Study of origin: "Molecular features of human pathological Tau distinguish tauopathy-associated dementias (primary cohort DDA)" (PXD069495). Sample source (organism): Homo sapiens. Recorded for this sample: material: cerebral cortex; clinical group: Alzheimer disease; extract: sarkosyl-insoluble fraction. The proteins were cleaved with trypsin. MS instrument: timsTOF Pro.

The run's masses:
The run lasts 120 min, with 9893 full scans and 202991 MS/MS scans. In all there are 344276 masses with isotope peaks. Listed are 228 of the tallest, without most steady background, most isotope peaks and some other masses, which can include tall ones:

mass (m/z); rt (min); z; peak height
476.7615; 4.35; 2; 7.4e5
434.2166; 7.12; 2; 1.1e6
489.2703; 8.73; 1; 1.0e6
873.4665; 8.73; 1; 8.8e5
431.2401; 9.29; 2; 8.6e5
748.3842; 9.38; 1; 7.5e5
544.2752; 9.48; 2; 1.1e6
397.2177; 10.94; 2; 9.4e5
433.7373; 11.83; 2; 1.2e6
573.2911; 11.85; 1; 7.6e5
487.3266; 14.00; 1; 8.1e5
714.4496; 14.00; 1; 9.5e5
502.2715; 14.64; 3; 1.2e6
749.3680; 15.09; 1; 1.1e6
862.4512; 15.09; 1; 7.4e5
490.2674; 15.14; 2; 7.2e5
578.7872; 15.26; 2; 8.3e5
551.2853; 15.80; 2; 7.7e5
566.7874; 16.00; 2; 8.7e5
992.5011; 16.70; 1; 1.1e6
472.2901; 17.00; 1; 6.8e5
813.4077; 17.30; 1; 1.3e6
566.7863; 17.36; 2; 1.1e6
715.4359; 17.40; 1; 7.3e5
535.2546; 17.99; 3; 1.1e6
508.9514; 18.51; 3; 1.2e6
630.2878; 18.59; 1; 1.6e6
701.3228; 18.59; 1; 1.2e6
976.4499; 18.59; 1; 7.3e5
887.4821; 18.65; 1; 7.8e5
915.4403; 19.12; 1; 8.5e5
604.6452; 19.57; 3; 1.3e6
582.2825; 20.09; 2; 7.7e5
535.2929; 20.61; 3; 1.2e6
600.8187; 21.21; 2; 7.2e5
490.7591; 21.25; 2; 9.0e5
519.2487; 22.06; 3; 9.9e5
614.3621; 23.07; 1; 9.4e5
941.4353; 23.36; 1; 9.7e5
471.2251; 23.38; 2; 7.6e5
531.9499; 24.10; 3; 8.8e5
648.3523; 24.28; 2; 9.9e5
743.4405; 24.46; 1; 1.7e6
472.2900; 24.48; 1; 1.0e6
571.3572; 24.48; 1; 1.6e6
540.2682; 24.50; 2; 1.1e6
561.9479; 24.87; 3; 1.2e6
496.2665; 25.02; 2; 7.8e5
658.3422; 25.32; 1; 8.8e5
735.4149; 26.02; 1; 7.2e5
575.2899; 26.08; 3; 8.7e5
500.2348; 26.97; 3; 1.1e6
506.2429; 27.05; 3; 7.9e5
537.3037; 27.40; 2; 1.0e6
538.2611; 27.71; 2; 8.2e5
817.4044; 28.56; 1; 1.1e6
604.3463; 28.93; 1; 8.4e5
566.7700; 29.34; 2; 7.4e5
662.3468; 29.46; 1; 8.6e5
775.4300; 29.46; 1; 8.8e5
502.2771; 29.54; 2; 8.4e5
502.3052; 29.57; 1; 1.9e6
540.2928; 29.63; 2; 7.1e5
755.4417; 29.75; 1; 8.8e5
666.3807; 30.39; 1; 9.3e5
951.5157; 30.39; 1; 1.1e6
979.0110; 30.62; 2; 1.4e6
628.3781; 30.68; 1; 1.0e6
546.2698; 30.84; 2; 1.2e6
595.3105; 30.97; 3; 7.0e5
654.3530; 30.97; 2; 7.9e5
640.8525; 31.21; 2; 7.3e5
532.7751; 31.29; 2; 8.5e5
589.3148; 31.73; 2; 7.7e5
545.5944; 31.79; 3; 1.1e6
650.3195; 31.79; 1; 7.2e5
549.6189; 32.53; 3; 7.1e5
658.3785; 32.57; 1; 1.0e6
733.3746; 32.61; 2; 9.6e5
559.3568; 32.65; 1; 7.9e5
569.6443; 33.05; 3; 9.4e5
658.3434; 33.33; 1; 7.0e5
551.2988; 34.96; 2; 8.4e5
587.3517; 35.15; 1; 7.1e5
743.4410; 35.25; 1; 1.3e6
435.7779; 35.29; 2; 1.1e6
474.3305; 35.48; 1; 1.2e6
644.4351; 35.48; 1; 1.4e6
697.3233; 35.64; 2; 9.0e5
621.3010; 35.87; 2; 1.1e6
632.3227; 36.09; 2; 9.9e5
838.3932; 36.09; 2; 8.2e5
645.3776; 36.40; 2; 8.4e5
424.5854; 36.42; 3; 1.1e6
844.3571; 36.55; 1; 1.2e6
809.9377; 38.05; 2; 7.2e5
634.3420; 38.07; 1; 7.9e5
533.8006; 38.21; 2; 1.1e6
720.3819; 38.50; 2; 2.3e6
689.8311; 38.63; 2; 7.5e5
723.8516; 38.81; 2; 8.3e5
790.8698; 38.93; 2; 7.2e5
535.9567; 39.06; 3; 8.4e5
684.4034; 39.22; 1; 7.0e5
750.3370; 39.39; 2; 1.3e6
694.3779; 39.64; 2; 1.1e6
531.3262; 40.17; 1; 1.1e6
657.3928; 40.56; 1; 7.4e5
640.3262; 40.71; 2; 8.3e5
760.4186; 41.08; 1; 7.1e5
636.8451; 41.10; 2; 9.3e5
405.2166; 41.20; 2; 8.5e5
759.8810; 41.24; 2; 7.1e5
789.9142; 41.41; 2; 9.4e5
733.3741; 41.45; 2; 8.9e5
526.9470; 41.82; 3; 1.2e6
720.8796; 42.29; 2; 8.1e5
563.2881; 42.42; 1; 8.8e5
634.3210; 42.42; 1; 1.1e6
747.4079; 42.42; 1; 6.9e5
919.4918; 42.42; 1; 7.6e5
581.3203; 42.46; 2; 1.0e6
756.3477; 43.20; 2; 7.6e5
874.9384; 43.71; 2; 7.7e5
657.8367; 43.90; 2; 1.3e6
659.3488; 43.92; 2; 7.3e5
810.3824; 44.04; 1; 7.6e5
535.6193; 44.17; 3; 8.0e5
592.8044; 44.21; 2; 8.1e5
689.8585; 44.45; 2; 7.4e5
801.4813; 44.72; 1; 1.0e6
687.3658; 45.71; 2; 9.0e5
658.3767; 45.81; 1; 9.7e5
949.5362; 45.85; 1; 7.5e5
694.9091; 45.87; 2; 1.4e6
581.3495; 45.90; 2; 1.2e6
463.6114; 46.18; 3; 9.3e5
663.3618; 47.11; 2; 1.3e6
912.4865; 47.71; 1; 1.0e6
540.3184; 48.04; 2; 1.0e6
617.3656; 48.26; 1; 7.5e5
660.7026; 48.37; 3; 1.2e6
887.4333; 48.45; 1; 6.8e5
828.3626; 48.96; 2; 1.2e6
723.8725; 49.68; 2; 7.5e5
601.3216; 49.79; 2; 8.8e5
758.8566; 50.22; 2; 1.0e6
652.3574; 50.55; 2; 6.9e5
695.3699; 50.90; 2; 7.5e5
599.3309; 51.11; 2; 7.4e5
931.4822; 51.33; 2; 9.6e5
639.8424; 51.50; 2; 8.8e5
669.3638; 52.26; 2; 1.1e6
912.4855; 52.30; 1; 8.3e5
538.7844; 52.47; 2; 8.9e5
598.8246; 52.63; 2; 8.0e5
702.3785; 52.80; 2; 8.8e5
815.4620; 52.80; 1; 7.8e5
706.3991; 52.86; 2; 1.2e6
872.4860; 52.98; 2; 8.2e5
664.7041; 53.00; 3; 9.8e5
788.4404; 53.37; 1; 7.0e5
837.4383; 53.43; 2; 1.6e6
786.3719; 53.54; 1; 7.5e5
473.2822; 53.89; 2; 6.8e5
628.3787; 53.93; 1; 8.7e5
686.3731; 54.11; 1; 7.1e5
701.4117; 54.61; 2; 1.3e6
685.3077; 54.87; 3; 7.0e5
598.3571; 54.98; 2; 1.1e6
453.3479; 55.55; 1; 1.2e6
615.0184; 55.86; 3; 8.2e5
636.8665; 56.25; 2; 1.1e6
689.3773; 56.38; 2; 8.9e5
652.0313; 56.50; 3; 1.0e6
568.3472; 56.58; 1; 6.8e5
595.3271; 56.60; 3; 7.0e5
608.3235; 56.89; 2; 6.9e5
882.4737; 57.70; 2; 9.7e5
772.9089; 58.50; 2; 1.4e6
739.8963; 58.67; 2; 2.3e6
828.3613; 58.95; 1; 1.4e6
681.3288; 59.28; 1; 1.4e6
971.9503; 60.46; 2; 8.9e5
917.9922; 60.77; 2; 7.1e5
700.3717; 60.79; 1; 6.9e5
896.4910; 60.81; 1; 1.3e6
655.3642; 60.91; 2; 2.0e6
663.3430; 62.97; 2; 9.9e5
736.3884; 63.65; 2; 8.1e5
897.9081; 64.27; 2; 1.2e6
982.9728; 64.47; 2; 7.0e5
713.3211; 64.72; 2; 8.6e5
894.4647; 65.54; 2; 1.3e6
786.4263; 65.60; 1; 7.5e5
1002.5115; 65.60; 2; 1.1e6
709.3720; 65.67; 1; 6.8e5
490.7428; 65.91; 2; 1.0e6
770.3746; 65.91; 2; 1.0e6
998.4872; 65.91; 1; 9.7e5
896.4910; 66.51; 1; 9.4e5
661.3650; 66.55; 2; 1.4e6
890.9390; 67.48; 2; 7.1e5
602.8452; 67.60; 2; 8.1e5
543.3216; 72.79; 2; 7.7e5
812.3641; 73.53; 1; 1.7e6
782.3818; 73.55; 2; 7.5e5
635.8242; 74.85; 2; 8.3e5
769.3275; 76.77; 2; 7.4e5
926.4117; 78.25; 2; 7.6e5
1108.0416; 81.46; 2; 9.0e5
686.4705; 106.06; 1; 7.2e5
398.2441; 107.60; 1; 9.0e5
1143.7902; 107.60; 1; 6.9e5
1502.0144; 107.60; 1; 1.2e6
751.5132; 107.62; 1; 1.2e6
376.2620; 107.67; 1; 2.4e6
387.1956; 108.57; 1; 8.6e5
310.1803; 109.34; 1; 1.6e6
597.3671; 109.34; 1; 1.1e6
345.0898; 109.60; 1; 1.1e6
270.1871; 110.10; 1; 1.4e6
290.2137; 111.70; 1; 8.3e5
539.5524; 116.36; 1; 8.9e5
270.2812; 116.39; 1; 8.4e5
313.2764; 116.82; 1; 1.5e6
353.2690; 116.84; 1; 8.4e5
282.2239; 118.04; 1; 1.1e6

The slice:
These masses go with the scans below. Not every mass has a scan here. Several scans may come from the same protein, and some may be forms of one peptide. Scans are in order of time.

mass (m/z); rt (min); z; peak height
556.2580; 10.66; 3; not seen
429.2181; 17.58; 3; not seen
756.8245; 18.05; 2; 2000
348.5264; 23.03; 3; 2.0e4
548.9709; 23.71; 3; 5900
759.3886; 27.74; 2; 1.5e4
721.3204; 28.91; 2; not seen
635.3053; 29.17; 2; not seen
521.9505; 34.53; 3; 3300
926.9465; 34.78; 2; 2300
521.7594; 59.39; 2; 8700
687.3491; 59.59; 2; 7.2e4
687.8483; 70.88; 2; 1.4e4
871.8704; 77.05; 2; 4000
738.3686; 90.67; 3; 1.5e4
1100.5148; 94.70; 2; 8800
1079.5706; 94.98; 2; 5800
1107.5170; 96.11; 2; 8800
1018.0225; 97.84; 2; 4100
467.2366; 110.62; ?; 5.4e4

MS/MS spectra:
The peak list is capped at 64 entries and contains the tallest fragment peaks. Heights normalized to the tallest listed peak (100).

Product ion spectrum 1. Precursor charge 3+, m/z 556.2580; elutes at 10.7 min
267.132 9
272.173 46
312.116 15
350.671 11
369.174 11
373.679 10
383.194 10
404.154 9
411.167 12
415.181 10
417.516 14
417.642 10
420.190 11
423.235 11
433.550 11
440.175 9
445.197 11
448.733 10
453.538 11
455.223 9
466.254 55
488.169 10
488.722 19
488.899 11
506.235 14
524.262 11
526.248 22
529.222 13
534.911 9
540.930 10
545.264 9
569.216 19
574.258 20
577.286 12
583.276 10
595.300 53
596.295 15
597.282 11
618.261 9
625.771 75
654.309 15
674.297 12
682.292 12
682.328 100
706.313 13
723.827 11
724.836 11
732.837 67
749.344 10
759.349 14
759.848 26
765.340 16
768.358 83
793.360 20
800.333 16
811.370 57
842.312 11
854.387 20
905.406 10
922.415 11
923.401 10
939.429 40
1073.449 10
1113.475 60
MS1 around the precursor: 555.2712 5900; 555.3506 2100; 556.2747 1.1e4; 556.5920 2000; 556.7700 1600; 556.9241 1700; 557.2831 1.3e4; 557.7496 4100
What it could be:
- MATLHC[+71.0371]QESEGHPR (0.99)
From: Junctional adhesion molecule C (JAM3, Q9BX67)
Peaks accounted for:
267.132 9 ?
272.173 46 y2
312.116 15 int HC[+71.0371]
350.671 11 ?
369.174 11 ?
373.679 10 ?
383.194 10 ?
404.154 9 ?
411.167 12 ?
415.181 10 ?
417.516 14 ?
417.642 10 ?
420.190 11 ?
423.235 11 int ATLH
433.550 11 ?
440.175 9 int HC[+71.0371]Q
445.197 11 ?
448.733 10 ?
453.538 11 ?
455.223 9 ?
466.254 55 y4
488.169 10 ?
488.722 19 ?
488.899 11 ?
506.235 14 ?
524.262 11 ?
526.248 22 int TLHC[+71.0371]
529.222 13 ?
534.911 9 ?
540.930 10 ?
545.264 9 ?
569.216 19 int HC[+71.0371]QE
574.258 20 ?
577.286 12 y5-H2O
583.276 10 ?
595.300 53 y5
596.295 15 ?
597.282 11 ?
618.261 9 ?
625.771 75 y10++
654.309 15 ?
674.297 12 ?
682.292 12 ?
682.328 100 y6
706.313 13 ?
723.827 11 y12-H2O++
724.836 11 ?
732.837 67 y12++
749.344 10 ?
759.349 14 y13-H2O++
759.848 26 y13-NH3++
765.340 16 ?
768.358 83 y13++
793.360 20 y7-H2O
800.333 16 ?
811.370 57 y7
842.312 11 ?
854.387 20 ?
905.406 10 ?
922.415 11 ?
923.401 10 ?
939.429 40 y8
1073.449 10 ?
1113.475 60 y9

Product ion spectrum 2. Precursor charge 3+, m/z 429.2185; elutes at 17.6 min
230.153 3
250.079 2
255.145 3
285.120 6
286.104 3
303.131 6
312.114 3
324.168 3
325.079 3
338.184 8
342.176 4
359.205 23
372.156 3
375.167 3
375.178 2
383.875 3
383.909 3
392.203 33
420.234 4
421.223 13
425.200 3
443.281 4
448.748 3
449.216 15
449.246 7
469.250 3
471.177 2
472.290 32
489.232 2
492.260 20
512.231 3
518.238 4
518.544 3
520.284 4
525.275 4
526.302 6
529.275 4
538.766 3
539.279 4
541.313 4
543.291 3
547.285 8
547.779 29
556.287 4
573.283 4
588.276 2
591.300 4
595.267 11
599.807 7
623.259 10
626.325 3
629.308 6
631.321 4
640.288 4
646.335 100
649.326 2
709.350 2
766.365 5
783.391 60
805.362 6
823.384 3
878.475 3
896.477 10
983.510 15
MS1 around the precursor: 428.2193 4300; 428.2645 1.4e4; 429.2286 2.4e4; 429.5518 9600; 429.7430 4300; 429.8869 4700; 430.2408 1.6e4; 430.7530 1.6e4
What it could be:
- SSQSLHC[+71.0371]LSPR (0.99)
From: Copine-6 (CPNE6, O95741)
Peaks accounted for:
230.153 3 ?
250.079 2 ?
255.145 3 y2-NH3
285.120 6 b3-H2O
286.104 3 b3-NH3
303.131 6 b3
312.114 3 int HC[+71.0371]
324.168 3 ?
325.079 3 ?
338.184 8 int SLH
342.176 4 y3-NH3
359.205 23 y3
372.156 3 b4-H2O
375.167 3 ?
375.178 2 ?
383.875 3 ?
383.909 3 ?
392.203 33 y6++
420.234 4 ?
421.223 13 ?
425.200 3 int LHC[+71.0371]
443.281 4 ?
448.748 3 y7++
449.216 15 ?
449.246 7 ?
469.250 3 ?
471.177 2 ?
472.290 32 y4
489.232 2 ?
492.260 20 y8++
512.231 3 int SLHC[+71.0371]
518.238 4 ?
518.544 3 ?
520.284 4 ?
525.275 4 ?
526.302 6 ?
529.275 4 ?
538.766 3 ?
539.279 4 ?
541.313 4 ?
543.291 3 ?
547.285 8 y9-H2O++
547.779 29 y9-NH3++
556.287 4 y9++
573.283 4 ?
588.276 2 ?
591.300 4 y10-NH3++
595.267 11 ?
599.807 7 y10++
623.259 10 ?
626.325 3 ?
629.308 6 y5-NH3
631.321 4 ?
640.288 4 ?
646.335 100 y5
649.326 2 ?
709.350 2 ?
766.365 5 y6-NH3
783.391 60 y6
805.362 6 ?
823.384 3 ?
878.475 3 y7-H2O
896.477 10 y7
983.510 15 y8

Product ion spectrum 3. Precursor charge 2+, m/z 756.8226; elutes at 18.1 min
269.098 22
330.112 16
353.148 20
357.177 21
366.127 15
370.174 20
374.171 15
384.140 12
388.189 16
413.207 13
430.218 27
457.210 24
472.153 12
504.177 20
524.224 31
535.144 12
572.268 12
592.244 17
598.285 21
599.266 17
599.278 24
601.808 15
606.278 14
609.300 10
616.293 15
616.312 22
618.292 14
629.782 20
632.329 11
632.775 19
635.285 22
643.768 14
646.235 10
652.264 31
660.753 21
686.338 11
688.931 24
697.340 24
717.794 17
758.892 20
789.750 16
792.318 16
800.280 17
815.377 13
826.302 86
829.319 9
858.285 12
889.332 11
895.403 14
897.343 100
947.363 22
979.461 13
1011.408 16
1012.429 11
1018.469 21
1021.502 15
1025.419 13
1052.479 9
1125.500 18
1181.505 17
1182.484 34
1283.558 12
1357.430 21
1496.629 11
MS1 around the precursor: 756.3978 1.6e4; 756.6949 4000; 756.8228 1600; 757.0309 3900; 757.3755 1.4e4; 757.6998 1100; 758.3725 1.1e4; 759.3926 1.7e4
What it could be:
- ETTGNIAC[+71.0371]EDC[+71.0371]SK (0.90)
From: Voltage-dependent calcium channel subunit alpha-2/delta-3 (CACNA2D3, Q8IZS8)
Peaks accounted for:
269.098 22 ?
330.112 16 ?
353.148 20 ?
357.177 21 ?
366.127 15 ?
370.174 20 ?
374.171 15 ?
384.140 12 ?
388.189 16 ?
413.207 13 ?
430.218 27 ?
457.210 24 ?
472.153 12 ?
504.177 20 ?
524.224 31 ?
535.144 12 ?
572.268 12 ?
592.244 17 ?
598.285 21 b6-H2O
599.266 17 b6-NH3
599.278 24 ?
601.808 15 ?
606.278 14 ?
609.300 10 ?
616.293 15 b6
616.312 22 ?
618.292 14 ?
629.782 20 ?
632.329 11 ?
632.775 19 y11-H2O++
635.285 22 ?
643.768 14 ?
646.235 10 ?
652.264 31 y5
660.753 21 ?
686.338 11 ?
688.931 24 ?
697.340 24 ?
717.794 17 ?
758.892 20 ?
789.750 16 ?
792.318 16 ?
800.280 17 ?
815.377 13 ?
826.302 86 y6
829.319 9 ?
858.285 12 ?
889.332 11 ?
895.403 14 ?
897.343 100 y7
947.363 22 ?
979.461 13 ?
1011.408 16 ?
1012.429 11 ?
1018.469 21 ?
1021.502 15 ?
1025.419 13 ?
1052.479 9 ?
1125.500 18 ?
1181.505 17 y10
1182.484 34 ?
1283.558 12 ?
1357.430 21 ?
1496.629 11 ?

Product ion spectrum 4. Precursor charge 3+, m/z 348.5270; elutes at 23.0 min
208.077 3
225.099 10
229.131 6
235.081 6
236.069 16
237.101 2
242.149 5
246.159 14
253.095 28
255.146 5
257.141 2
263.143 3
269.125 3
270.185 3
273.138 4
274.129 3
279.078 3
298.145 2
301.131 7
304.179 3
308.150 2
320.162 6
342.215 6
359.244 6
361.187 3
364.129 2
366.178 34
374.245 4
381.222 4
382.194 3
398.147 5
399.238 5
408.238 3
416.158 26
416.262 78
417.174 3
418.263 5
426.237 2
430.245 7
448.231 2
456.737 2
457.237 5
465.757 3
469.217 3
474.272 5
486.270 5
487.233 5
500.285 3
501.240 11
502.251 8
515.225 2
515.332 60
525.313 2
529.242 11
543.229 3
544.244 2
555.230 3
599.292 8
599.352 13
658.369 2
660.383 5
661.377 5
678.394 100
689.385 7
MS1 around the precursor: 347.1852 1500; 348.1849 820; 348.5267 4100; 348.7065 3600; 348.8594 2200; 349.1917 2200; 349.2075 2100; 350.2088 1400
What it could be:
- IDHYVGIAR (0.99)
From: Reticulon-3 (RTN3, O95197)
Peaks accounted for:
208.077 3 ?
225.099 10 int DH-CO
229.131 6 y2-NH3
235.081 6 ?
236.069 16 ?
237.101 2 ?
242.149 5 int GIA
246.159 14 y2
253.095 28 int DH
255.146 5 ?
257.141 2 ?
263.143 3 ?
269.125 3 ?
270.185 3 ?
273.138 4 int HY-CO
274.129 3 ?
279.078 3 ?
298.145 2 ?
301.131 7 int HY
304.179 3 ?
308.150 2 ?
320.162 6 int YVG
342.215 6 y3-NH3
359.244 6 y3
361.187 3 ?
364.129 2 ?
366.178 34 b3
374.245 4 ?
381.222 4 ?
382.194 3 ?
398.147 5 ?
399.238 5 y4-NH3
408.238 3 ?
416.158 26 int DHY
416.262 78 y4
417.174 3 ?
418.263 5 ?
426.237 2 ?
430.245 7 ?
448.231 2 ?
456.737 2 y8-H2O++
457.237 5 y8-NH3++
465.757 3 ?
469.217 3 ?
474.272 5 ?
486.270 5 ?
487.233 5 ?
500.285 3 ?
501.240 11 ?
502.251 8 ?
515.225 2 int DHYV
515.332 60 y5
525.313 2 ?
529.242 11 b4
543.229 3 ?
544.244 2 ?
555.230 3 ?
599.292 8 ?
599.352 13 ?
658.369 2 ?
660.383 5 ?
661.377 5 y6-NH3
678.394 100 y6
689.385 7 ?

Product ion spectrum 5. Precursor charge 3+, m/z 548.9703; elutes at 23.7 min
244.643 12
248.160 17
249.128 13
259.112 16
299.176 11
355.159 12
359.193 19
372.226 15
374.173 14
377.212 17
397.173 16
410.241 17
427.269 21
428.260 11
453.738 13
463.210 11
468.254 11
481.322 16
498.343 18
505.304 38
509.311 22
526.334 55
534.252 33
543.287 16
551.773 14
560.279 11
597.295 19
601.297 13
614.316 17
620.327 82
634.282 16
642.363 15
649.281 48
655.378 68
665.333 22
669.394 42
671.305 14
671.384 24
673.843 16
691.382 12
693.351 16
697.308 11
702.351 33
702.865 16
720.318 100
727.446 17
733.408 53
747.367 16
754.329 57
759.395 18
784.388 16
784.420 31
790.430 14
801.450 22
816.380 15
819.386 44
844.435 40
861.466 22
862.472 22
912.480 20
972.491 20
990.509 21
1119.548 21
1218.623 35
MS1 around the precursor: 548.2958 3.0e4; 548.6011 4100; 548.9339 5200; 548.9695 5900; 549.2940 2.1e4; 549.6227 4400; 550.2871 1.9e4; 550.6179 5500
What it could be:
- KIGQVEEQIDKETK (0.99)
From: Reticulon-3 (RTN3, O95197)
Peaks accounted for:
244.643 12 y4-NH3++
248.160 17 y2
249.128 13 ?
259.112 16 ?
299.176 11 ?
355.159 12 ?
359.193 19 y3-H2O
372.226 15 ?
374.173 14 ?
377.212 17 ?
397.173 16 ?
410.241 17 b4-NH3
427.269 21 b4
428.260 11 ?
453.738 13 ?
463.210 11 ?
468.254 11 ?
481.322 16 ?
498.343 18 a5
505.304 38 ?
509.311 22 b5-NH3
526.334 55 b5
534.252 33 ?
543.287 16 p-NH3+++
551.773 14 y9-NH3++
560.279 11 y9++
597.295 19 ?
601.297 13 y10-NH3++
614.316 17 ?
620.327 82 y5
634.282 16 ?
642.363 15 ?
649.281 48 ?
655.378 68 b6
665.333 22 y11-NH3++
669.394 42 ?
671.305 14 ?
671.384 24 ?
673.843 16 y11++
691.382 12 ?
693.351 16 y12-H2O++
697.308 11 ?
702.351 33 y12++
702.865 16 ?
720.318 100 ?
727.446 17 ?
733.408 53 y6
747.367 16 ?
754.329 57 ?
759.395 18 ?
784.388 16 ?
784.420 31 b7
790.430 14 ?
801.450 22 ?
816.380 15 ?
819.386 44 ?
844.435 40 y7-NH3
861.466 22 y7
862.472 22 y7 M+1
912.480 20 b8
972.491 20 y8-H2O
990.509 21 y8
1119.548 21 y9
1218.623 35 y10

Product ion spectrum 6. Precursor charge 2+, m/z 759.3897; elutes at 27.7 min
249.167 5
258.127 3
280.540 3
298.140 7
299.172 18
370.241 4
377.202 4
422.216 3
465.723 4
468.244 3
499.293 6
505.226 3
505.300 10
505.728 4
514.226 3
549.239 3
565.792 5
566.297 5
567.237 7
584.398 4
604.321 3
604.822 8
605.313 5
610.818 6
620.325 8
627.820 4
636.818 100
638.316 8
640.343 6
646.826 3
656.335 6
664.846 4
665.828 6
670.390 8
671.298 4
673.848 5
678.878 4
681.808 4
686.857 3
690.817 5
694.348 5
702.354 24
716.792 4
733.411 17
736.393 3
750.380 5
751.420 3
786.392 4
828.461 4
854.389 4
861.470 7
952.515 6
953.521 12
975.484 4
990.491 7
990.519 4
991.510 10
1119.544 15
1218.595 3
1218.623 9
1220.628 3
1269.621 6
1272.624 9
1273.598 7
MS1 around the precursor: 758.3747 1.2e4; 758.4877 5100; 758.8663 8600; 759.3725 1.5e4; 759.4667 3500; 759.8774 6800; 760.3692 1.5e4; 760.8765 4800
What it could be:
- IGQVEEQIDKETK as its M+1 isotope (0.90)
From: Reticulon-3 (RTN3, O95197)
Peaks accounted for:
249.167 5 ?
258.127 3 ?
280.540 3 ?
298.140 7 ?
299.172 18 b3
370.241 4 ?
377.202 4 y3
422.216 3 ?
465.723 4 ?
468.244 3 ?
499.293 6 ?
505.226 3 ?
505.300 10 y4
505.728 4 ?
514.226 3 ?
549.239 3 ?
565.792 5 ?
566.297 5 ?
567.237 7 ?
584.398 4 ?
604.321 3 ?
604.822 8 ?
605.313 5 ?
610.818 6 ?
620.325 8 y5
627.820 4 ?
636.818 100 ?
638.316 8 b6-H2O
640.343 6 ?
646.826 3 ?
656.335 6 b6
664.846 4 y11-H2O++
665.828 6 ?
670.390 8 ?
671.298 4 ?
673.848 5 y11++
678.878 4 ?
681.808 4 ?
686.857 3 ?
690.817 5 ?
694.348 5 ?
702.354 24 y12++
716.792 4 ?
733.411 17 y6
736.393 3 ?
750.380 5 p-NH3++
751.420 3 ?
786.392 4 ?
828.461 4 ?
854.389 4 ?
861.470 7 y7
952.515 6 ?
953.521 12 ?
975.484 4 ?
990.491 7 ?
990.519 4 y8
991.510 10 ?
1119.544 15 y9
1218.595 3 ?
1218.623 9 y10
1220.628 3 ?
1269.621 6 b11
1272.624 9 ?
1273.598 7 ?

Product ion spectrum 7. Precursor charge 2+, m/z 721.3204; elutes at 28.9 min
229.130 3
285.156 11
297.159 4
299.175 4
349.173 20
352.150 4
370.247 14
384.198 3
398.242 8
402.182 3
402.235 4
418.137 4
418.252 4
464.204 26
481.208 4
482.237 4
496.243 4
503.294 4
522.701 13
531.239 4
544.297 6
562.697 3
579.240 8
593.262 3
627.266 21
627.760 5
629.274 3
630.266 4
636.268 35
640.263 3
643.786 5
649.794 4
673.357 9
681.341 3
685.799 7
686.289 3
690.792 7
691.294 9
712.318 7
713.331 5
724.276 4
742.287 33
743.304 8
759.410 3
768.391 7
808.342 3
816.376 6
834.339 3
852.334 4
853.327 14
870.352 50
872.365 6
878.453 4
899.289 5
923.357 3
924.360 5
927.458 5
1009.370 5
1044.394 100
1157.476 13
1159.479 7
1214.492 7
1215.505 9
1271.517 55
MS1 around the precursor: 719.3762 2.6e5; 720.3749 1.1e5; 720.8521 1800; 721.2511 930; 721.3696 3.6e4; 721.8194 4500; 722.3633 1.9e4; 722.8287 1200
What it could be:
- AVGGIC[+71.0371]QDYDSDK (0.99)
From: Copine-6 (CPNE6, O95741)
Peaks accounted for:
229.130 3 ?
285.156 11 b4
297.159 4 ?
299.175 4 ?
349.173 20 y3
352.150 4 ?
370.247 14 a5
384.198 3 ?
398.242 8 b5
402.182 3 int GGIC[+71.0371]
402.235 4 ?
418.137 4 int C[+71.0371]QD
418.252 4 ?
464.204 26 y4
481.208 4 ?
482.237 4 ?
496.243 4 ?
503.294 4 ?
522.701 13 y8++
531.239 4 ?
544.297 6 ?
562.697 3 ?
579.240 8 y9++
593.262 3 ?
627.266 21 y5
627.760 5 y11-NH3++
629.274 3 ?
630.266 4 ?
636.268 35 y11++
640.263 3 ?
643.786 5 ?
649.794 4 ?
673.357 9 ?
681.341 3 ?
685.799 7 y12++
686.289 3 ?
690.792 7 ?
691.294 9 ?
712.318 7 p-H2O++
713.331 5 ?
724.276 4 y6-H2O
742.287 33 y6
743.304 8 ?
759.410 3 ?
768.391 7 ?
808.342 3 ?
816.376 6 ?
834.339 3 ?
852.334 4 y7-H2O
853.327 14 y7-NH3
870.352 50 y7
872.365 6 ?
878.453 4 ?
899.289 5 ?
923.357 3 ?
924.360 5 ?
927.458 5 ?
1009.370 5 ?
1044.394 100 y8
1157.476 13 y9
1159.479 7 ?
1214.492 7 y10
1215.505 9 y10 M+1
1271.517 55 y11

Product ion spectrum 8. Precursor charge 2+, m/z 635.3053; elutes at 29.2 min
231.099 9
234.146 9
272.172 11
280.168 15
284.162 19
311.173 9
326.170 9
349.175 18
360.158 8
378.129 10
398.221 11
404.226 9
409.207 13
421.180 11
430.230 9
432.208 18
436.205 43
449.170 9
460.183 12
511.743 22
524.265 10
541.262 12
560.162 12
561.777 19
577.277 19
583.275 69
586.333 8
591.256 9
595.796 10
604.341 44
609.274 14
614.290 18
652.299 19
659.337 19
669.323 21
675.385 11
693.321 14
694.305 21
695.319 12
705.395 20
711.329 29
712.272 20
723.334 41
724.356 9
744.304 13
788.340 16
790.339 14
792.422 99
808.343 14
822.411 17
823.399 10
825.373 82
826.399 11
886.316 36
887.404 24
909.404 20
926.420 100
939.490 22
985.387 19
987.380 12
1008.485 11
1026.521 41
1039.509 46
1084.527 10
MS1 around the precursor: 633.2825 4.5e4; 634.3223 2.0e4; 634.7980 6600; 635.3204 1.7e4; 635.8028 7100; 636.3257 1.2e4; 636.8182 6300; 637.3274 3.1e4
What it could be:
- ETLTNQFSDSK (0.99)
From: ELKS/Rab6-interacting/CAST family member 1 (ERC1, Q8IUD2)
Peaks accounted for:
231.099 9 b2
234.146 9 y2
272.172 11 ?
280.168 15 ?
284.162 19 ?
311.173 9 ?
326.170 9 b3-H2O
349.175 18 y3
360.158 8 ?
378.129 10 ?
398.221 11 ?
404.226 9 ?
409.207 13 ?
421.180 11 ?
430.230 9 int TLTN
432.208 18 ?
436.205 43 y4
449.170 9 ?
460.183 12 ?
511.743 22 y9-NH3++
524.265 10 ?
541.262 12 b5-H2O
560.162 12 ?
561.777 19 y10-H2O++
577.277 19 ?
583.275 69 y5
586.333 8 ?
591.256 9 ?
595.796 10 ?
604.341 44 ?
609.274 14 ?
614.290 18 ?
652.299 19 ?
659.337 19 ?
669.323 21 b6-H2O
675.385 11 ?
693.321 14 y6-H2O
694.305 21 y6-NH3
695.319 12 ?
705.395 20 ?
711.329 29 y6
712.272 20 ?
723.334 41 ?
724.356 9 ?
744.304 13 ?
788.340 16 ?
790.339 14 ?
792.422 99 ?
808.343 14 y7-NH3
822.411 17 ?
823.399 10 ?
825.373 82 y7
826.399 11 ?
886.316 36 ?
887.404 24 ?
909.404 20 y8-NH3
926.420 100 y8
939.490 22 ?
985.387 19 ?
987.380 12 ?
1008.485 11 ?
1026.521 41 ?
1039.509 46 y9
1084.527 10 ?

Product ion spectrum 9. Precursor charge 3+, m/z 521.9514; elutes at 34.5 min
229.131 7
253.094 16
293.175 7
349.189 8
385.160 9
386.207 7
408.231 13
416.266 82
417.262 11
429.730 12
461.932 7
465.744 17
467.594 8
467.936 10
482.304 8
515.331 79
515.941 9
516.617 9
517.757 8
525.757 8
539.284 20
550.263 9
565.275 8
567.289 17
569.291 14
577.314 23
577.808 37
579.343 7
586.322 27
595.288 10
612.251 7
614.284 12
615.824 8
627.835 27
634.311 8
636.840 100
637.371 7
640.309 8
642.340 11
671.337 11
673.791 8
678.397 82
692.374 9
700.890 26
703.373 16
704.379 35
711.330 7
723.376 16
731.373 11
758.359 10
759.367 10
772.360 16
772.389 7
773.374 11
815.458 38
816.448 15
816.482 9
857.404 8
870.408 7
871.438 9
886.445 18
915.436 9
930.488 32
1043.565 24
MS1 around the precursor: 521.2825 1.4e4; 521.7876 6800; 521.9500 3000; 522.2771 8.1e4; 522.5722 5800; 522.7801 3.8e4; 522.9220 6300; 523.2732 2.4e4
Against scan 4, this peptide measures about 520.27 Da heavier. The peaks in common include that scan's y4, y5 and y6. Shifted by that mass: scan 4's b3 to 886.445 (b7 here).
What it could be:
- YKTQIDHYVGIAR (0.99)
From: Reticulon-3 (RTN3, O95197)
Peaks accounted for:
229.131 7 y2-NH3
253.094 16 int DH
293.175 7 ?
349.189 8 ?
385.160 9 ?
386.207 7 ?
408.231 13 y7++
416.266 82 y4
417.262 11 ?
429.730 12 ?
461.932 7 ?
465.744 17 y8++
467.594 8 y12+++
467.936 10 ?
482.304 8 ?
515.331 79 y5
515.941 9 p-H2O+++
516.617 9 ?
517.757 8 ?
525.757 8 ?
539.284 20 ?
550.263 9 ?
565.275 8 ?
567.289 17 ?
569.291 14 ?
577.314 23 y10-H2O++
577.808 37 y10-NH3++
579.343 7 ?
586.322 27 y10++
595.288 10 ?
612.251 7 ?
614.284 12 ?
615.824 8 ?
627.835 27 y11-H2O++
634.311 8 ?
636.840 100 y11++
637.371 7 ?
640.309 8 ?
642.340 11 ?
671.337 11 ?
673.791 8 ?
678.397 82 y6
692.374 9 y12-NH3++
700.890 26 y12++
703.373 16 ?
704.379 35 ?
711.330 7 ?
723.376 16 ?
731.373 11 b6-H2O
758.359 10 ?
759.367 10 ?
772.360 16 ?
772.389 7 ?
773.374 11 ?
815.458 38 y7
816.448 15 ?
816.482 9 ?
857.404 8 ?
870.408 7 ?
871.438 9 ?
886.445 18 b7
915.436 9 ?
930.488 32 y8
1043.565 24 y9

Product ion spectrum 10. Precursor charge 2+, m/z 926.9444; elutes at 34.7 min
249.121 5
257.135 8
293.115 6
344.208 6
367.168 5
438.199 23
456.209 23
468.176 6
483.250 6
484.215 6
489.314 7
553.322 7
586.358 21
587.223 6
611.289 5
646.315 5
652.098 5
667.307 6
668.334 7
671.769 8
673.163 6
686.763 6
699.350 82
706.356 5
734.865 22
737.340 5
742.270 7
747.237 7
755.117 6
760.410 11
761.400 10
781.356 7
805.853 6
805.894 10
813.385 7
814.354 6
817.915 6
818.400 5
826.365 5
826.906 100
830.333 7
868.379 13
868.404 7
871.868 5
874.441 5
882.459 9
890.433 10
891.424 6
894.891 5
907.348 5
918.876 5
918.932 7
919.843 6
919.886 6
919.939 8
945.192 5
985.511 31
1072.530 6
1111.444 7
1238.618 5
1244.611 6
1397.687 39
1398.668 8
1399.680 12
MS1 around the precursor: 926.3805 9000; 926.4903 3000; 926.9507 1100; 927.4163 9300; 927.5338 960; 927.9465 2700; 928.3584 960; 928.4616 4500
What it could be:
- AEPSAPGGGGSPGAC[+71.0371]PALGTK (0.90)
From: Reticulon-3 (RTN3, O95197)
Peaks accounted for:
249.121 5 ?
257.135 8 ?
293.115 6 ?
344.208 6 ?
367.168 5 b4-H2O
438.199 23 b5-H2O
456.209 23 b5
468.176 6 ?
483.250 6 ?
484.215 6 ?
489.314 7 ?
553.322 7 ?
586.358 21 y6
587.223 6 ?
611.289 5 ?
646.315 5 ?
652.098 5 ?
667.307 6 b8
668.334 7 ?
671.769 8 ?
673.163 6 ?
686.763 6 ?
699.350 82 y16++
706.356 5 ?
734.865 22 y17++
737.340 5 ?
742.270 7 ?
747.237 7 ?
755.117 6 ?
760.410 11 y7
761.400 10 ?
781.356 7 b10
805.853 6 ?
805.894 10 ?
813.385 7 ?
814.354 6 ?
817.915 6 y19-H2O++
818.400 5 y19-NH3++
826.365 5 ?
826.906 100 y19++
830.333 7 ?
868.379 13 b11
868.404 7 ?
871.868 5 ?
874.441 5 ?
882.459 9 ?
890.433 10 ?
891.424 6 y20++
894.891 5 ?
907.348 5 ?
918.876 5 ?
918.932 7 ?
919.843 6 ?
919.886 6 ?
919.939 8 ?
945.192 5 ?
985.511 31 y10
1072.530 6 y11
1111.444 7 ?
1238.618 5 ?
1244.611 6 ?
1397.687 39 y16
1398.668 8 ?
1399.680 12 ?

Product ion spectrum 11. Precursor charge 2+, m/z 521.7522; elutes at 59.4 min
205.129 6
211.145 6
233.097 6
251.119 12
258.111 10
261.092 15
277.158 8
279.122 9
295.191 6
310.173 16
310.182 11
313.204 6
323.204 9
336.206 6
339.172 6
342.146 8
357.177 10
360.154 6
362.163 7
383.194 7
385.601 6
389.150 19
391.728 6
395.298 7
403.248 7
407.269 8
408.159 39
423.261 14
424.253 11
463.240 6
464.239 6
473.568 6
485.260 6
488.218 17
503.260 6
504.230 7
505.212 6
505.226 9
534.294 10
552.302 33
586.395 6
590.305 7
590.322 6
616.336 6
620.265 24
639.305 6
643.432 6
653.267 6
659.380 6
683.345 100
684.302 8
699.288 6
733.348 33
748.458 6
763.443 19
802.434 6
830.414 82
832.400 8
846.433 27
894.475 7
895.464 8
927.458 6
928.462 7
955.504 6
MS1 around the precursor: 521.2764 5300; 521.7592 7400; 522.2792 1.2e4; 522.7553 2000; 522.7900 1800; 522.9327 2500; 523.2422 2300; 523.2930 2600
What it could be:
- DPFMEIYK (0.99)
From: Copine-6 (CPNE6, O95741)
Peaks accounted for:
205.129 6 ?
211.145 6 ?
233.097 6 ?
251.119 12 ?
258.111 10 ?
261.092 15 ?
277.158 8 ?
279.122 9 ?
295.191 6 ?
310.173 16 y2
310.182 11 ?
313.204 6 ?
323.204 9 ?
336.206 6 ?
339.172 6 ?
342.146 8 b3-H2O
357.177 10 ?
360.154 6 b3
362.163 7 ?
383.194 7 ?
385.601 6 ?
389.150 19 ?
391.728 6 ?
395.298 7 ?
403.248 7 ?
407.269 8 ?
408.159 39 int FME
423.261 14 y3
424.253 11 ?
463.240 6 ?
464.239 6 y7++
473.568 6 ?
485.260 6 ?
488.218 17 ?
503.260 6 ?
504.230 7 ?
505.212 6 int PFME
505.226 9 ?
534.294 10 y4-H2O
552.302 33 y4
586.395 6 ?
590.305 7 ?
590.322 6 ?
616.336 6 ?
620.265 24 ?
639.305 6 ?
643.432 6 ?
653.267 6 ?
659.380 6 ?
683.345 100 y5
684.302 8 ?
699.288 6 ?
733.348 33 ?
748.458 6 ?
763.443 19 ?
802.434 6 ?
830.414 82 y6
832.400 8 ?
846.433 27 ?
894.475 7 ?
895.464 8 ?
927.458 6 y7
928.462 7 y7 M+1
955.504 6 ?

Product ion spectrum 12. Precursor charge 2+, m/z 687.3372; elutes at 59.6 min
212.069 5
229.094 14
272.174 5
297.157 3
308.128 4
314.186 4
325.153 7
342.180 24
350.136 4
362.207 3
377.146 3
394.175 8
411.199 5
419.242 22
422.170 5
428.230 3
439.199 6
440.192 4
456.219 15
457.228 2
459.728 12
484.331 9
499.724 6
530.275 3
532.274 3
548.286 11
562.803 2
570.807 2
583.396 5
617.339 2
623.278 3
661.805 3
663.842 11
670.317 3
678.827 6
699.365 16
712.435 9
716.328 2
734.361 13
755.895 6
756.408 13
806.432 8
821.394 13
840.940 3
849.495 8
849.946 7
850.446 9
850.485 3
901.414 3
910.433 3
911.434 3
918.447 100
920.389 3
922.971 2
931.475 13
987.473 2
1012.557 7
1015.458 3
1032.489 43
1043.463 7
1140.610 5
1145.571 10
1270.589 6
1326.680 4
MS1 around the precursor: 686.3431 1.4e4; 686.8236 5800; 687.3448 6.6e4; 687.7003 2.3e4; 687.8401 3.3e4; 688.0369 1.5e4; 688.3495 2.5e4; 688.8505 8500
What it could be:
- NNLNPSWEPFR (0.99)
From: Copine-6 (CPNE6, O95741)
Peaks accounted for:
212.069 5 b2-NH3
229.094 14 b2
272.174 5 ?
297.157 3 ?
308.128 4 ?
314.186 4 a3
325.153 7 b3-NH3
342.180 24 b3
350.136 4 ?
362.207 3 ?
377.146 3 ?
394.175 8 ?
411.199 5 y6++
419.242 22 y3
422.170 5 ?
428.230 3 ?
439.199 6 b4-NH3
440.192 4 ?
456.219 15 b4
457.228 2 ?
459.728 12 y7++
484.331 9 ?
499.724 6 ?
530.275 3 y4-H2O
532.274 3 ?
548.286 11 y4
562.803 2 ?
570.807 2 ?
583.396 5 ?
617.339 2 ?
623.278 3 b6-NH3
661.805 3 ?
663.842 11 ?
670.317 3 ?
678.827 6 p-NH3++
699.365 16 ?
712.435 9 ?
716.328 2 ?
734.361 13 y5
755.895 6 ?
756.408 13 ?
806.432 8 ?
821.394 13 y6
840.940 3 ?
849.495 8 ?
849.946 7 ?
850.446 9 ?
850.485 3 ?
901.414 3 y7-NH3
910.433 3 ?
911.434 3 ?
918.447 100 y7
920.389 3 ?
922.971 2 ?
931.475 13 ?
987.473 2 ?
1012.557 7 ?
1015.458 3 y8-NH3
1032.489 43 y8
1043.463 7 ?
1140.610 5 ?
1145.571 10 y9
1270.589 6 ?
1326.680 4 ?
Likely co-fragmented peptide: VVYSTLAGEQYHEVLVPR/3 at m/z 687.37, with y2 at 272.174; b3 at 362.207; y5 at 583.396; y6 at 712.435; y7 at 849.495; y8 at 1012.557; y9 at 1140.610; y11 at 1326.680

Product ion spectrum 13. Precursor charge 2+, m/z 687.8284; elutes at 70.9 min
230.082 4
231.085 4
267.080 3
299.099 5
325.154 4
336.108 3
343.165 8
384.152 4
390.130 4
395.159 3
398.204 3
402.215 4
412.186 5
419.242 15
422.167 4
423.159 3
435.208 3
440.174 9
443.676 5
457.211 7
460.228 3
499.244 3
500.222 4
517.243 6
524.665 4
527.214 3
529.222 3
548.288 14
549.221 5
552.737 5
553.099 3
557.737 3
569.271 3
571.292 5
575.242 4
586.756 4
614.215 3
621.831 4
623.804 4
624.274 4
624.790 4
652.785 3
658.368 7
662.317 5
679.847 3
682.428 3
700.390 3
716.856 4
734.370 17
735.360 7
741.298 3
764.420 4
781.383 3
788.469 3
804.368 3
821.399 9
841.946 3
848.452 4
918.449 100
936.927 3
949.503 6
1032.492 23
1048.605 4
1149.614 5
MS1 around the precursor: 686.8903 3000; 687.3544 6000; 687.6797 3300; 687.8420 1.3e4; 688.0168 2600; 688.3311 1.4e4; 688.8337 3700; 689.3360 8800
Relative to scan 12, the neutral mass is about 0.98 Da heavier. Recurring here: that scan's y3, y4, y5, y6, y7 and y8. Shifted by that mass: that scan's b2 to 230.082, b3 to 343.165, b4 to 457.211.
What it could be:
- NN[+0.9840]LNPSWEPFR (0.65)
- N[+0.9840]NLNPSWEPFR (0.35)
From: Copine-6 (CPNE6, O95741)
Peaks accounted for under the best match:
230.082 4 b2
231.085 4 ?
267.080 3 ?
299.099 5 ?
325.154 4 b3-H2O
336.108 3 ?
343.165 8 b3
384.152 4 ?
390.130 4 ?
395.159 3 ?
398.204 3 ?
402.215 4 y3-NH3
412.186 5 ?
419.242 15 y3
422.167 4 ?
423.159 3 ?
435.208 3 ?
440.174 9 b4-NH3
443.676 5 ?
457.211 7 b4
460.228 3 ?
499.244 3 ?
500.222 4 int PSWE
517.243 6 ?
524.665 4 ?
527.214 3 ?
529.222 3 ?
548.288 14 y4
549.221 5 ?
552.737 5 ?
553.099 3 ?
557.737 3 ?
569.271 3 ?
571.292 5 ?
575.242 4 ?
586.756 4 ?
614.215 3 ?
621.831 4 ?
623.804 4 ?
624.274 4 b6-NH3
624.790 4 ?
652.785 3 ?
658.368 7 ?
662.317 5 ?
679.847 3 ?
682.428 3 ?
700.390 3 ?
716.856 4 ?
734.370 17 y5
735.360 7 ?
741.298 3 ?
764.420 4 ?
781.383 3 ?
788.469 3 ?
804.368 3 y6-NH3
821.399 9 y6
841.946 3 ?
848.452 4 ?
918.449 100 y7
936.927 3 ?
949.503 6 ?
1032.492 23 y8
1048.605 4 ?
1149.614 5 ?

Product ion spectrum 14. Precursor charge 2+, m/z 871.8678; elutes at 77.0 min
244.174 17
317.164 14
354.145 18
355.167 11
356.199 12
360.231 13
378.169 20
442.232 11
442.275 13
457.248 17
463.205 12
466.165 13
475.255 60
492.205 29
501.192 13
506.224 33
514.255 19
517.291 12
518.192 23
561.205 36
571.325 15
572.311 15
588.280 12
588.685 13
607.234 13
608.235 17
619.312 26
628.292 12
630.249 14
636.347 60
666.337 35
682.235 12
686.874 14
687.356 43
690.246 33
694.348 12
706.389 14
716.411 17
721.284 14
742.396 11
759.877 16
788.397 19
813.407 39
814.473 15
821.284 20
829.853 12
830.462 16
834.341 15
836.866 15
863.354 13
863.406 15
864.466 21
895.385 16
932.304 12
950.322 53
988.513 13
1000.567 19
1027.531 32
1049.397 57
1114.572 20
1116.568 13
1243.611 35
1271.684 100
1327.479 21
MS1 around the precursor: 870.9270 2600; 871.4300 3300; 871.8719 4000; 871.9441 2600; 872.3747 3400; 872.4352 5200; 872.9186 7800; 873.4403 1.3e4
What it could be:
- C[+71.0371]EEQEMEVYDLNIG (0.85)
- another sequence or form (0.15)
From: Junctional adhesion molecule C (JAM3, Q9BX67)
Peaks accounted for:
244.174 17 ?
317.164 14 ?
354.145 18 ?
355.167 11 ?
356.199 12 ?
360.231 13 ?
378.169 20 ?
442.232 11 ?
442.275 13 ?
457.248 17 ?
463.205 12 ?
466.165 13 ?
475.255 60 ?
492.205 29 ?
501.192 13 ?
506.224 33 ?
514.255 19 y5-NH3
517.291 12 ?
518.192 23 ?
561.205 36 b4
571.325 15 ?
572.311 15 ?
588.280 12 ?
588.685 13 ?
607.234 13 ?
608.235 17 ?
619.312 26 ?
628.292 12 ?
630.249 14 ?
636.347 60 ?
666.337 35 ?
682.235 12 ?
686.874 14 ?
687.356 43 ?
690.246 33 b5
694.348 12 y6
706.389 14 ?
716.411 17 ?
721.284 14 ?
742.396 11 ?
759.877 16 ?
788.397 19 ?
813.407 39 ?
814.473 15 ?
821.284 20 b6
829.853 12 ?
830.462 16 ?
834.341 15 ?
836.866 15 ?
863.354 13 p-NH3++
863.406 15 ?
864.466 21 ?
895.385 16 ?
932.304 12 b7-H2O
950.322 53 b7
988.513 13 ?
1000.567 19 ?
1027.531 32 ?
1049.397 57 b8
1114.572 20 ?
1116.568 13 ?
1243.611 35 ?
1271.684 100 ?
1327.479 21 b10

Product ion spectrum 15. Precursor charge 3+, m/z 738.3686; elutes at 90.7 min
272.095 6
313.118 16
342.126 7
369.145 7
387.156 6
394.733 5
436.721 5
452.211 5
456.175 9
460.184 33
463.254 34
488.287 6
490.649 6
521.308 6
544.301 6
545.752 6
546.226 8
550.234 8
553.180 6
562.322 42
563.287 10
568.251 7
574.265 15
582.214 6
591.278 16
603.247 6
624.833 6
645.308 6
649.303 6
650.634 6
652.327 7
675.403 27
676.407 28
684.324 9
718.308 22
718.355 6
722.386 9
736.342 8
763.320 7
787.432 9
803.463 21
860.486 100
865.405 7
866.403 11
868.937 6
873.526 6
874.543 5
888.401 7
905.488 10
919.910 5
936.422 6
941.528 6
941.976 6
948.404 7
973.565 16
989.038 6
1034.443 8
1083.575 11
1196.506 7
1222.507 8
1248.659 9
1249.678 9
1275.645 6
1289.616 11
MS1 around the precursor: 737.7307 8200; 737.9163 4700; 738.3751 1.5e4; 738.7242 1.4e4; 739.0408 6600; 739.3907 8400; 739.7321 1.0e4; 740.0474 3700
What it could be:
- NDTFLGSTEC[+71.0371]TLGQIVSQTK (0.90)
From: Copine-6 (CPNE6, O95741)
Peaks accounted for:
272.095 6 ?
313.118 16 b3-H2O
342.126 7 ?
369.145 7 ?
387.156 6 ?
394.733 5 ?
436.721 5 ?
452.211 5 ?
456.175 9 ?
460.184 33 b4-H2O
463.254 34 y4
488.287 6 ?
490.649 6 ?
521.308 6 ?
544.301 6 y5-H2O
545.752 6 ?
546.226 8 ?
550.234 8 ?
553.180 6 ?
562.322 42 y5
563.287 10 ?
568.251 7 ?
574.265 15 ?
582.214 6 ?
591.278 16 b5
603.247 6 ?
624.833 6 y11++
645.308 6 ?
649.303 6 ?
650.634 6 ?
652.327 7 ?
675.403 27 y6
676.407 28 ?
684.324 9 ?
718.308 22 b7-NH3
718.355 6 ?
722.386 9 ?
736.342 8 ?
763.320 7 ?
787.432 9 ?
803.463 21 y7
860.486 100 y8
865.405 7 ?
866.403 11 ?
868.937 6 ?
873.526 6 ?
874.543 5 ?
888.401 7 ?
905.488 10 ?
919.910 5 ?
936.422 6 ?
941.528 6 ?
941.976 6 y17++
948.404 7 b9-NH3
973.565 16 y9
989.038 6 ?
1034.443 8 ?
1083.575 11 ?
1196.506 7 ?
1222.507 8 b11-H2O
1248.659 9 y11
1249.678 9 ?
1275.645 6 ?
1289.616 11 ?

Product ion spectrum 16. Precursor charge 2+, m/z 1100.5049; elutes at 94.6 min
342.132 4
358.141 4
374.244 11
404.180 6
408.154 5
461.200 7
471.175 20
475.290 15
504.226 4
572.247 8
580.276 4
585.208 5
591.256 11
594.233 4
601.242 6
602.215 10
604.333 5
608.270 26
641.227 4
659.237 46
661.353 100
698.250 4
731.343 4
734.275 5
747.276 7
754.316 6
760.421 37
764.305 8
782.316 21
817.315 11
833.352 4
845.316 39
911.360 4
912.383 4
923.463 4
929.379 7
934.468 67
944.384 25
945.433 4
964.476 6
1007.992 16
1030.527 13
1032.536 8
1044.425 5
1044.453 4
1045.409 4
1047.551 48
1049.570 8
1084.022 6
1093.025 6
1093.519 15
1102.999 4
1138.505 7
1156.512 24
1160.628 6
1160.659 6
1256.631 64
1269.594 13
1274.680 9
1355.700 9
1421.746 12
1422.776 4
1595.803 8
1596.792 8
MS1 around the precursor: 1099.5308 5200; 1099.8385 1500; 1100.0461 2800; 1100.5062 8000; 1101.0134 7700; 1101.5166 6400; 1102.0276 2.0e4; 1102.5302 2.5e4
What it could be:
- [+42.0106]-SDPEMGWVPEPPTMTLGASR (0.90)
From: Copine-6 (CPNE6, O95741)
Peaks accounted for:
342.132 4 b3
358.141 4 int PEM
374.244 11 ?
404.180 6 ?
408.154 5 ?
461.200 7 ?
471.175 20 b4
475.290 15 ?
504.226 4 ?
572.247 8 ?
580.276 4 ?
585.208 5 ?
591.256 11 ?
594.233 4 ?
601.242 6 int PEMGW
602.215 10 b5
604.333 5 ?
608.270 26 ?
641.227 4 b6-H2O
659.237 46 b6
661.353 100 ?
698.250 4 ?
731.343 4 ?
734.275 5 ?
747.276 7 ?
754.316 6 ?
760.421 37 ?
764.305 8 ?
782.316 21 ?
817.315 11 ?
833.352 4 ?
845.316 39 b7
911.360 4 ?
912.383 4 ?
923.463 4 ?
929.379 7 ?
934.468 67 ?
944.384 25 b8
945.433 4 ?
964.476 6 ?
1007.992 16 ?
1030.527 13 y10
1032.536 8 ?
1044.425 5 ?
1044.453 4 ?
1045.409 4 ?
1047.551 48 ?
1049.570 8 ?
1084.022 6 ?
1093.025 6 ?
1093.519 15 ?
1102.999 4 ?
1138.505 7 ?
1156.512 24 ?
1160.628 6 ?
1160.659 6 ?
1256.631 64 y12
1269.594 13 ?
1274.680 9 ?
1355.700 9 y13
1421.746 12 ?
1422.776 4 ?
1595.803 8 ?
1596.792 8 ?

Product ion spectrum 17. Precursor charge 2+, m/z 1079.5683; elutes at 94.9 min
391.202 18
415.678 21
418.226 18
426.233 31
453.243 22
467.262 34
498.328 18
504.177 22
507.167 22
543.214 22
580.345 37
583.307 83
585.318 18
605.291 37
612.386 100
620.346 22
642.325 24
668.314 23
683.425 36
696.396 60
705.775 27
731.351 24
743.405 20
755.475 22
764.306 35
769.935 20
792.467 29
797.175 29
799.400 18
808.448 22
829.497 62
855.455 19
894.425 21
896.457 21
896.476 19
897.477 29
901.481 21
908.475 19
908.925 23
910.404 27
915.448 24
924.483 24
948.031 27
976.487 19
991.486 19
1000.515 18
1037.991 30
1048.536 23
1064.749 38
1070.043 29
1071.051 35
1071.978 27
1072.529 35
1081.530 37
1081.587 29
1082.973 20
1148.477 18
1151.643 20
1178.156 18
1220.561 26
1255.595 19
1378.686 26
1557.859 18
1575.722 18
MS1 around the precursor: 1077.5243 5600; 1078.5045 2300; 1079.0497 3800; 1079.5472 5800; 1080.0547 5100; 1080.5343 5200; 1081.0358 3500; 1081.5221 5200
What it could be:
- C[+47.9847]LPQIQLYGPTNVAPIINR (0.35)
- another sequence or form (0.65)
From: Copine-6 (CPNE6, O95741), if the peptide is right
Peaks accounted for:
391.202 18 ?
415.678 21 ?
418.226 18 ?
426.233 31 ?
453.243 22 ?
467.262 34 ?
498.328 18 ?
504.177 22 ?
507.167 22 ?
543.214 22 ?
580.345 37 ?
583.307 83 ?
585.318 18 ?
605.291 37 ?
612.386 100 y5
620.346 22 ?
642.325 24 ?
668.314 23 ?
683.425 36 y6
696.396 60 ?
705.775 27 ?
731.351 24 b6
743.405 20 ?
755.475 22 ?
764.306 35 ?
769.935 20 ?
792.467 29 ?
797.175 29 ?
799.400 18 ?
808.448 22 ?
829.497 62 ?
855.455 19 ?
894.425 21 ?
896.457 21 ?
896.476 19 ?
897.477 29 ?
901.481 21 ?
908.475 19 ?
908.925 23 ?
910.404 27 ?
915.448 24 ?
924.483 24 ?
948.031 27 ?
976.487 19 ?
991.486 19 ?
1000.515 18 ?
1037.991 30 ?
1048.536 23 ?
1064.749 38 ?
1070.043 29 ?
1071.051 35 p-NH3++
1071.978 27 ?
1072.529 35 ?
1081.530 37 ?
1081.587 29 ?
1082.973 20 ?
1148.477 18 ?
1151.643 20 y11
1178.156 18 ?
1220.561 26 ?
1255.595 19 ?
1378.686 26 ?
1557.859 18 ?
1575.722 18 ?

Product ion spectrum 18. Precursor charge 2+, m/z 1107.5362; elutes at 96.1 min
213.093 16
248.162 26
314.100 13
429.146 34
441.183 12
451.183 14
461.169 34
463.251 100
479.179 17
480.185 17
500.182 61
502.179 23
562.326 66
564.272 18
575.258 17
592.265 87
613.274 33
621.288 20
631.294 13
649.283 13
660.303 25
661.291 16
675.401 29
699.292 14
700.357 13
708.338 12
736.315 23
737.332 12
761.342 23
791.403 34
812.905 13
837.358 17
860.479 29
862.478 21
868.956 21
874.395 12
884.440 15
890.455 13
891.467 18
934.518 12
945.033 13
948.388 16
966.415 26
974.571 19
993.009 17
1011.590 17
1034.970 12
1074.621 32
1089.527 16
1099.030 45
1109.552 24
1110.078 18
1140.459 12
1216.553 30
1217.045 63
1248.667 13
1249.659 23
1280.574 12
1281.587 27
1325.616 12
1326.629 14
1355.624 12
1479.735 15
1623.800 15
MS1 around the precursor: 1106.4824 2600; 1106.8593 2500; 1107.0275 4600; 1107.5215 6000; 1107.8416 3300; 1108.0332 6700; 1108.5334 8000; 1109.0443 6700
Compared with scan 15, the neutral mass is about 0.97 Da heavier. Recurring here: scan 15's y4, y5, y6, y8 and y11. Shifted by that mass: that scan's b5 to 592.265.
What it could be:
- N[+0.9840]DTFLGSTEC[+71.0371]TLGQIVSQTK (0.99)
From: Copine-6 (CPNE6, O95741)
Peaks accounted for:
213.093 16 ?
248.162 26 y2
314.100 13 b3-H2O
429.146 34 ?
441.183 12 ?
451.183 14 a4
461.169 34 b4-H2O
463.251 100 y4
479.179 17 b4
480.185 17 ?
500.182 61 ?
502.179 23 ?
562.326 66 y5
564.272 18 a5
575.258 17 ?
592.265 87 b5
613.274 33 ?
621.288 20 a6
631.294 13 ?
649.283 13 b6
660.303 25 ?
661.291 16 ?
675.401 29 y6
699.292 14 ?
700.357 13 ?
708.338 12 ?
736.315 23 b7
737.332 12 ?
761.342 23 ?
791.403 34 ?
812.905 13 ?
837.358 17 b8
860.479 29 y8
862.478 21 ?
868.956 21 ?
874.395 12 ?
884.440 15 ?
890.455 13 ?
891.467 18 ?
934.518 12 ?
945.033 13 ?
948.388 16 b9-H2O
966.415 26 b9
974.571 19 ?
993.009 17 ?
1011.590 17 ?
1034.970 12 ?
1074.621 32 y10
1089.527 16 ?
1099.030 45 p-NH3++
1109.552 24 ?
1110.078 18 ?
1140.459 12 b10
1216.553 30 ?
1217.045 63 ?
1248.667 13 y11
1249.659 23 ?
1280.574 12 ?
1281.587 27 ?
1325.616 12 ?
1326.629 14 ?
1355.624 12 ?
1479.735 15 ?
1623.800 15 ?

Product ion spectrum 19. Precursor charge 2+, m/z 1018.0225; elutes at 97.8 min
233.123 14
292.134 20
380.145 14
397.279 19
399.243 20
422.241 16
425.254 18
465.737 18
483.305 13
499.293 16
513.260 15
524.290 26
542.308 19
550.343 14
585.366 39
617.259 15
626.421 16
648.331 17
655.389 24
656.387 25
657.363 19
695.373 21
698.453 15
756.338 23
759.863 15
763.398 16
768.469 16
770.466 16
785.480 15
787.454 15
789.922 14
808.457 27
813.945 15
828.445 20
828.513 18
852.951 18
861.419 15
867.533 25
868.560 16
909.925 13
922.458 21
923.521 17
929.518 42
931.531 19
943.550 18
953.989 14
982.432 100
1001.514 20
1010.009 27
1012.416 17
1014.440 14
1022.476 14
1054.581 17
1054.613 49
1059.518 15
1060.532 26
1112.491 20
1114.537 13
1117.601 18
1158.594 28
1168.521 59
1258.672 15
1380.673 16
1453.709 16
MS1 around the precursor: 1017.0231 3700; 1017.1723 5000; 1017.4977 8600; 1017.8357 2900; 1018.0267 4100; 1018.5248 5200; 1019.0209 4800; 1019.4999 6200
What it could be:
- LPMSIIIVGVGNADFSDMR (0.90)
From: Copine-6 (CPNE6, O95741)
Peaks accounted for:
233.123 14 ?
292.134 20 ?
380.145 14 ?
397.279 19 ?
399.243 20 ?
422.241 16 ?
425.254 18 ?
465.737 18 ?
483.305 13 ?
499.293 16 ?
513.260 15 ?
524.290 26 b5-H2O
542.308 19 b5
550.343 14 ?
585.366 39 ?
617.259 15 ?
626.421 16 ?
648.331 17 ?
655.389 24 b6
656.387 25 ?
657.363 19 ?
695.373 21 ?
698.453 15 ?
756.338 23 ?
759.863 15 ?
763.398 16 ?
768.469 16 b7
770.466 16 ?
785.480 15 ?
787.454 15 ?
789.922 14 ?
808.457 27 ?
813.945 15 ?
828.445 20 ?
828.513 18 ?
852.951 18 ?
861.419 15 ?
867.533 25 b8
868.560 16 ?
909.925 13 ?
922.458 21 ?
923.521 17 ?
929.518 42 ?
931.531 19 ?
943.550 18 ?
953.989 14 ?
982.432 100 ?
1001.514 20 ?
1010.009 27 ?
1012.416 17 y9
1014.440 14 ?
1022.476 14 ?
1054.581 17 ?
1054.613 49 ?
1059.518 15 ?
1060.532 26 ?
1112.491 20 ?
1114.537 13 ?
1117.601 18 ?
1158.594 28 ?
1168.521 59 y11
1258.672 15 ?
1380.673 16 y13
1453.709 16 ?

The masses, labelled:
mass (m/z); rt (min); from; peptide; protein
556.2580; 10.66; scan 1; MATLHC[+71.0371]QESEGHPR; JAM3
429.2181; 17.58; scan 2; SSQSLHC[+71.0371]LSPR; CPNE6
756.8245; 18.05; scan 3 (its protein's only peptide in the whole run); ETTGNIAC[+71.0371]EDC[+71.0371]SK; CACNA2D3 (rests on one peptide)
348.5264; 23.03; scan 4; IDHYVGIAR; RTN3
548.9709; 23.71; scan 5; KIGQVEEQIDKETK; RTN3
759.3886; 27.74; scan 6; IGQVEEQIDKETK as its M+1 isotope; RTN3
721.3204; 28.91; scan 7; AVGGIC[+71.0371]QDYDSDK; CPNE6
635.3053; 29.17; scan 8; ETLTNQFSDSK; ERC1
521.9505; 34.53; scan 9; YKTQIDHYVGIAR; RTN3
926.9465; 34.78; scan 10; AEPSAPGGGGSPGAC[+71.0371]PALGTK; RTN3
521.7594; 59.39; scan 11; DPFMEIYK; CPNE6
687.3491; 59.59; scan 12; NNLNPSWEPFR; CPNE6
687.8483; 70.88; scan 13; NN[+0.9840]LNPSWEPFR (site uncertain); CPNE6
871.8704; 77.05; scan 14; C[+71.0371]EEQEMEVYDLNIG; JAM3
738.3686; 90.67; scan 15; NDTFLGSTEC[+71.0371]TLGQIVSQTK; CPNE6
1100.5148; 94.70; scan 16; [+42.0106]-SDPEMGWVPEPPTMTLGASR; CPNE6
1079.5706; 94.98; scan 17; C[+47.9847]LPQIQLYGPTNVAPIINR (only a guess); CPNE6, if the peptide is right
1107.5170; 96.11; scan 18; N[+0.9840]DTFLGSTEC[+71.0371]TLGQIVSQTK; CPNE6
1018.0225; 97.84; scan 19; LPMSIIIVGVGNADFSDMR; CPNE6
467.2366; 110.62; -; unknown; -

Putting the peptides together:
- Scans 1 and 14: 2 peptides of Junctional adhesion molecule C (JAM3, Q9BX67). These scans cover residues 155-168 and 230-243 of its 310 residues.
- Scans 2, 7, 11, 12, 13, 15, 16, 18 and 19: 7 peptides of Copine-6 (CPNE6, O95741). These scans cover residues 2-21, 103-122, 173-180, 198-208, 322-332, 343-355 and 462-480 of its 557 residues. Scan 17 may belong here too.
- Scans 4, 5, 6, 9 and 10: 5 peptides of Reticulon-3 (RTN3, O95197). These scans cover residues 20-40, 172-185 and 997-1009 of its 1032 residues.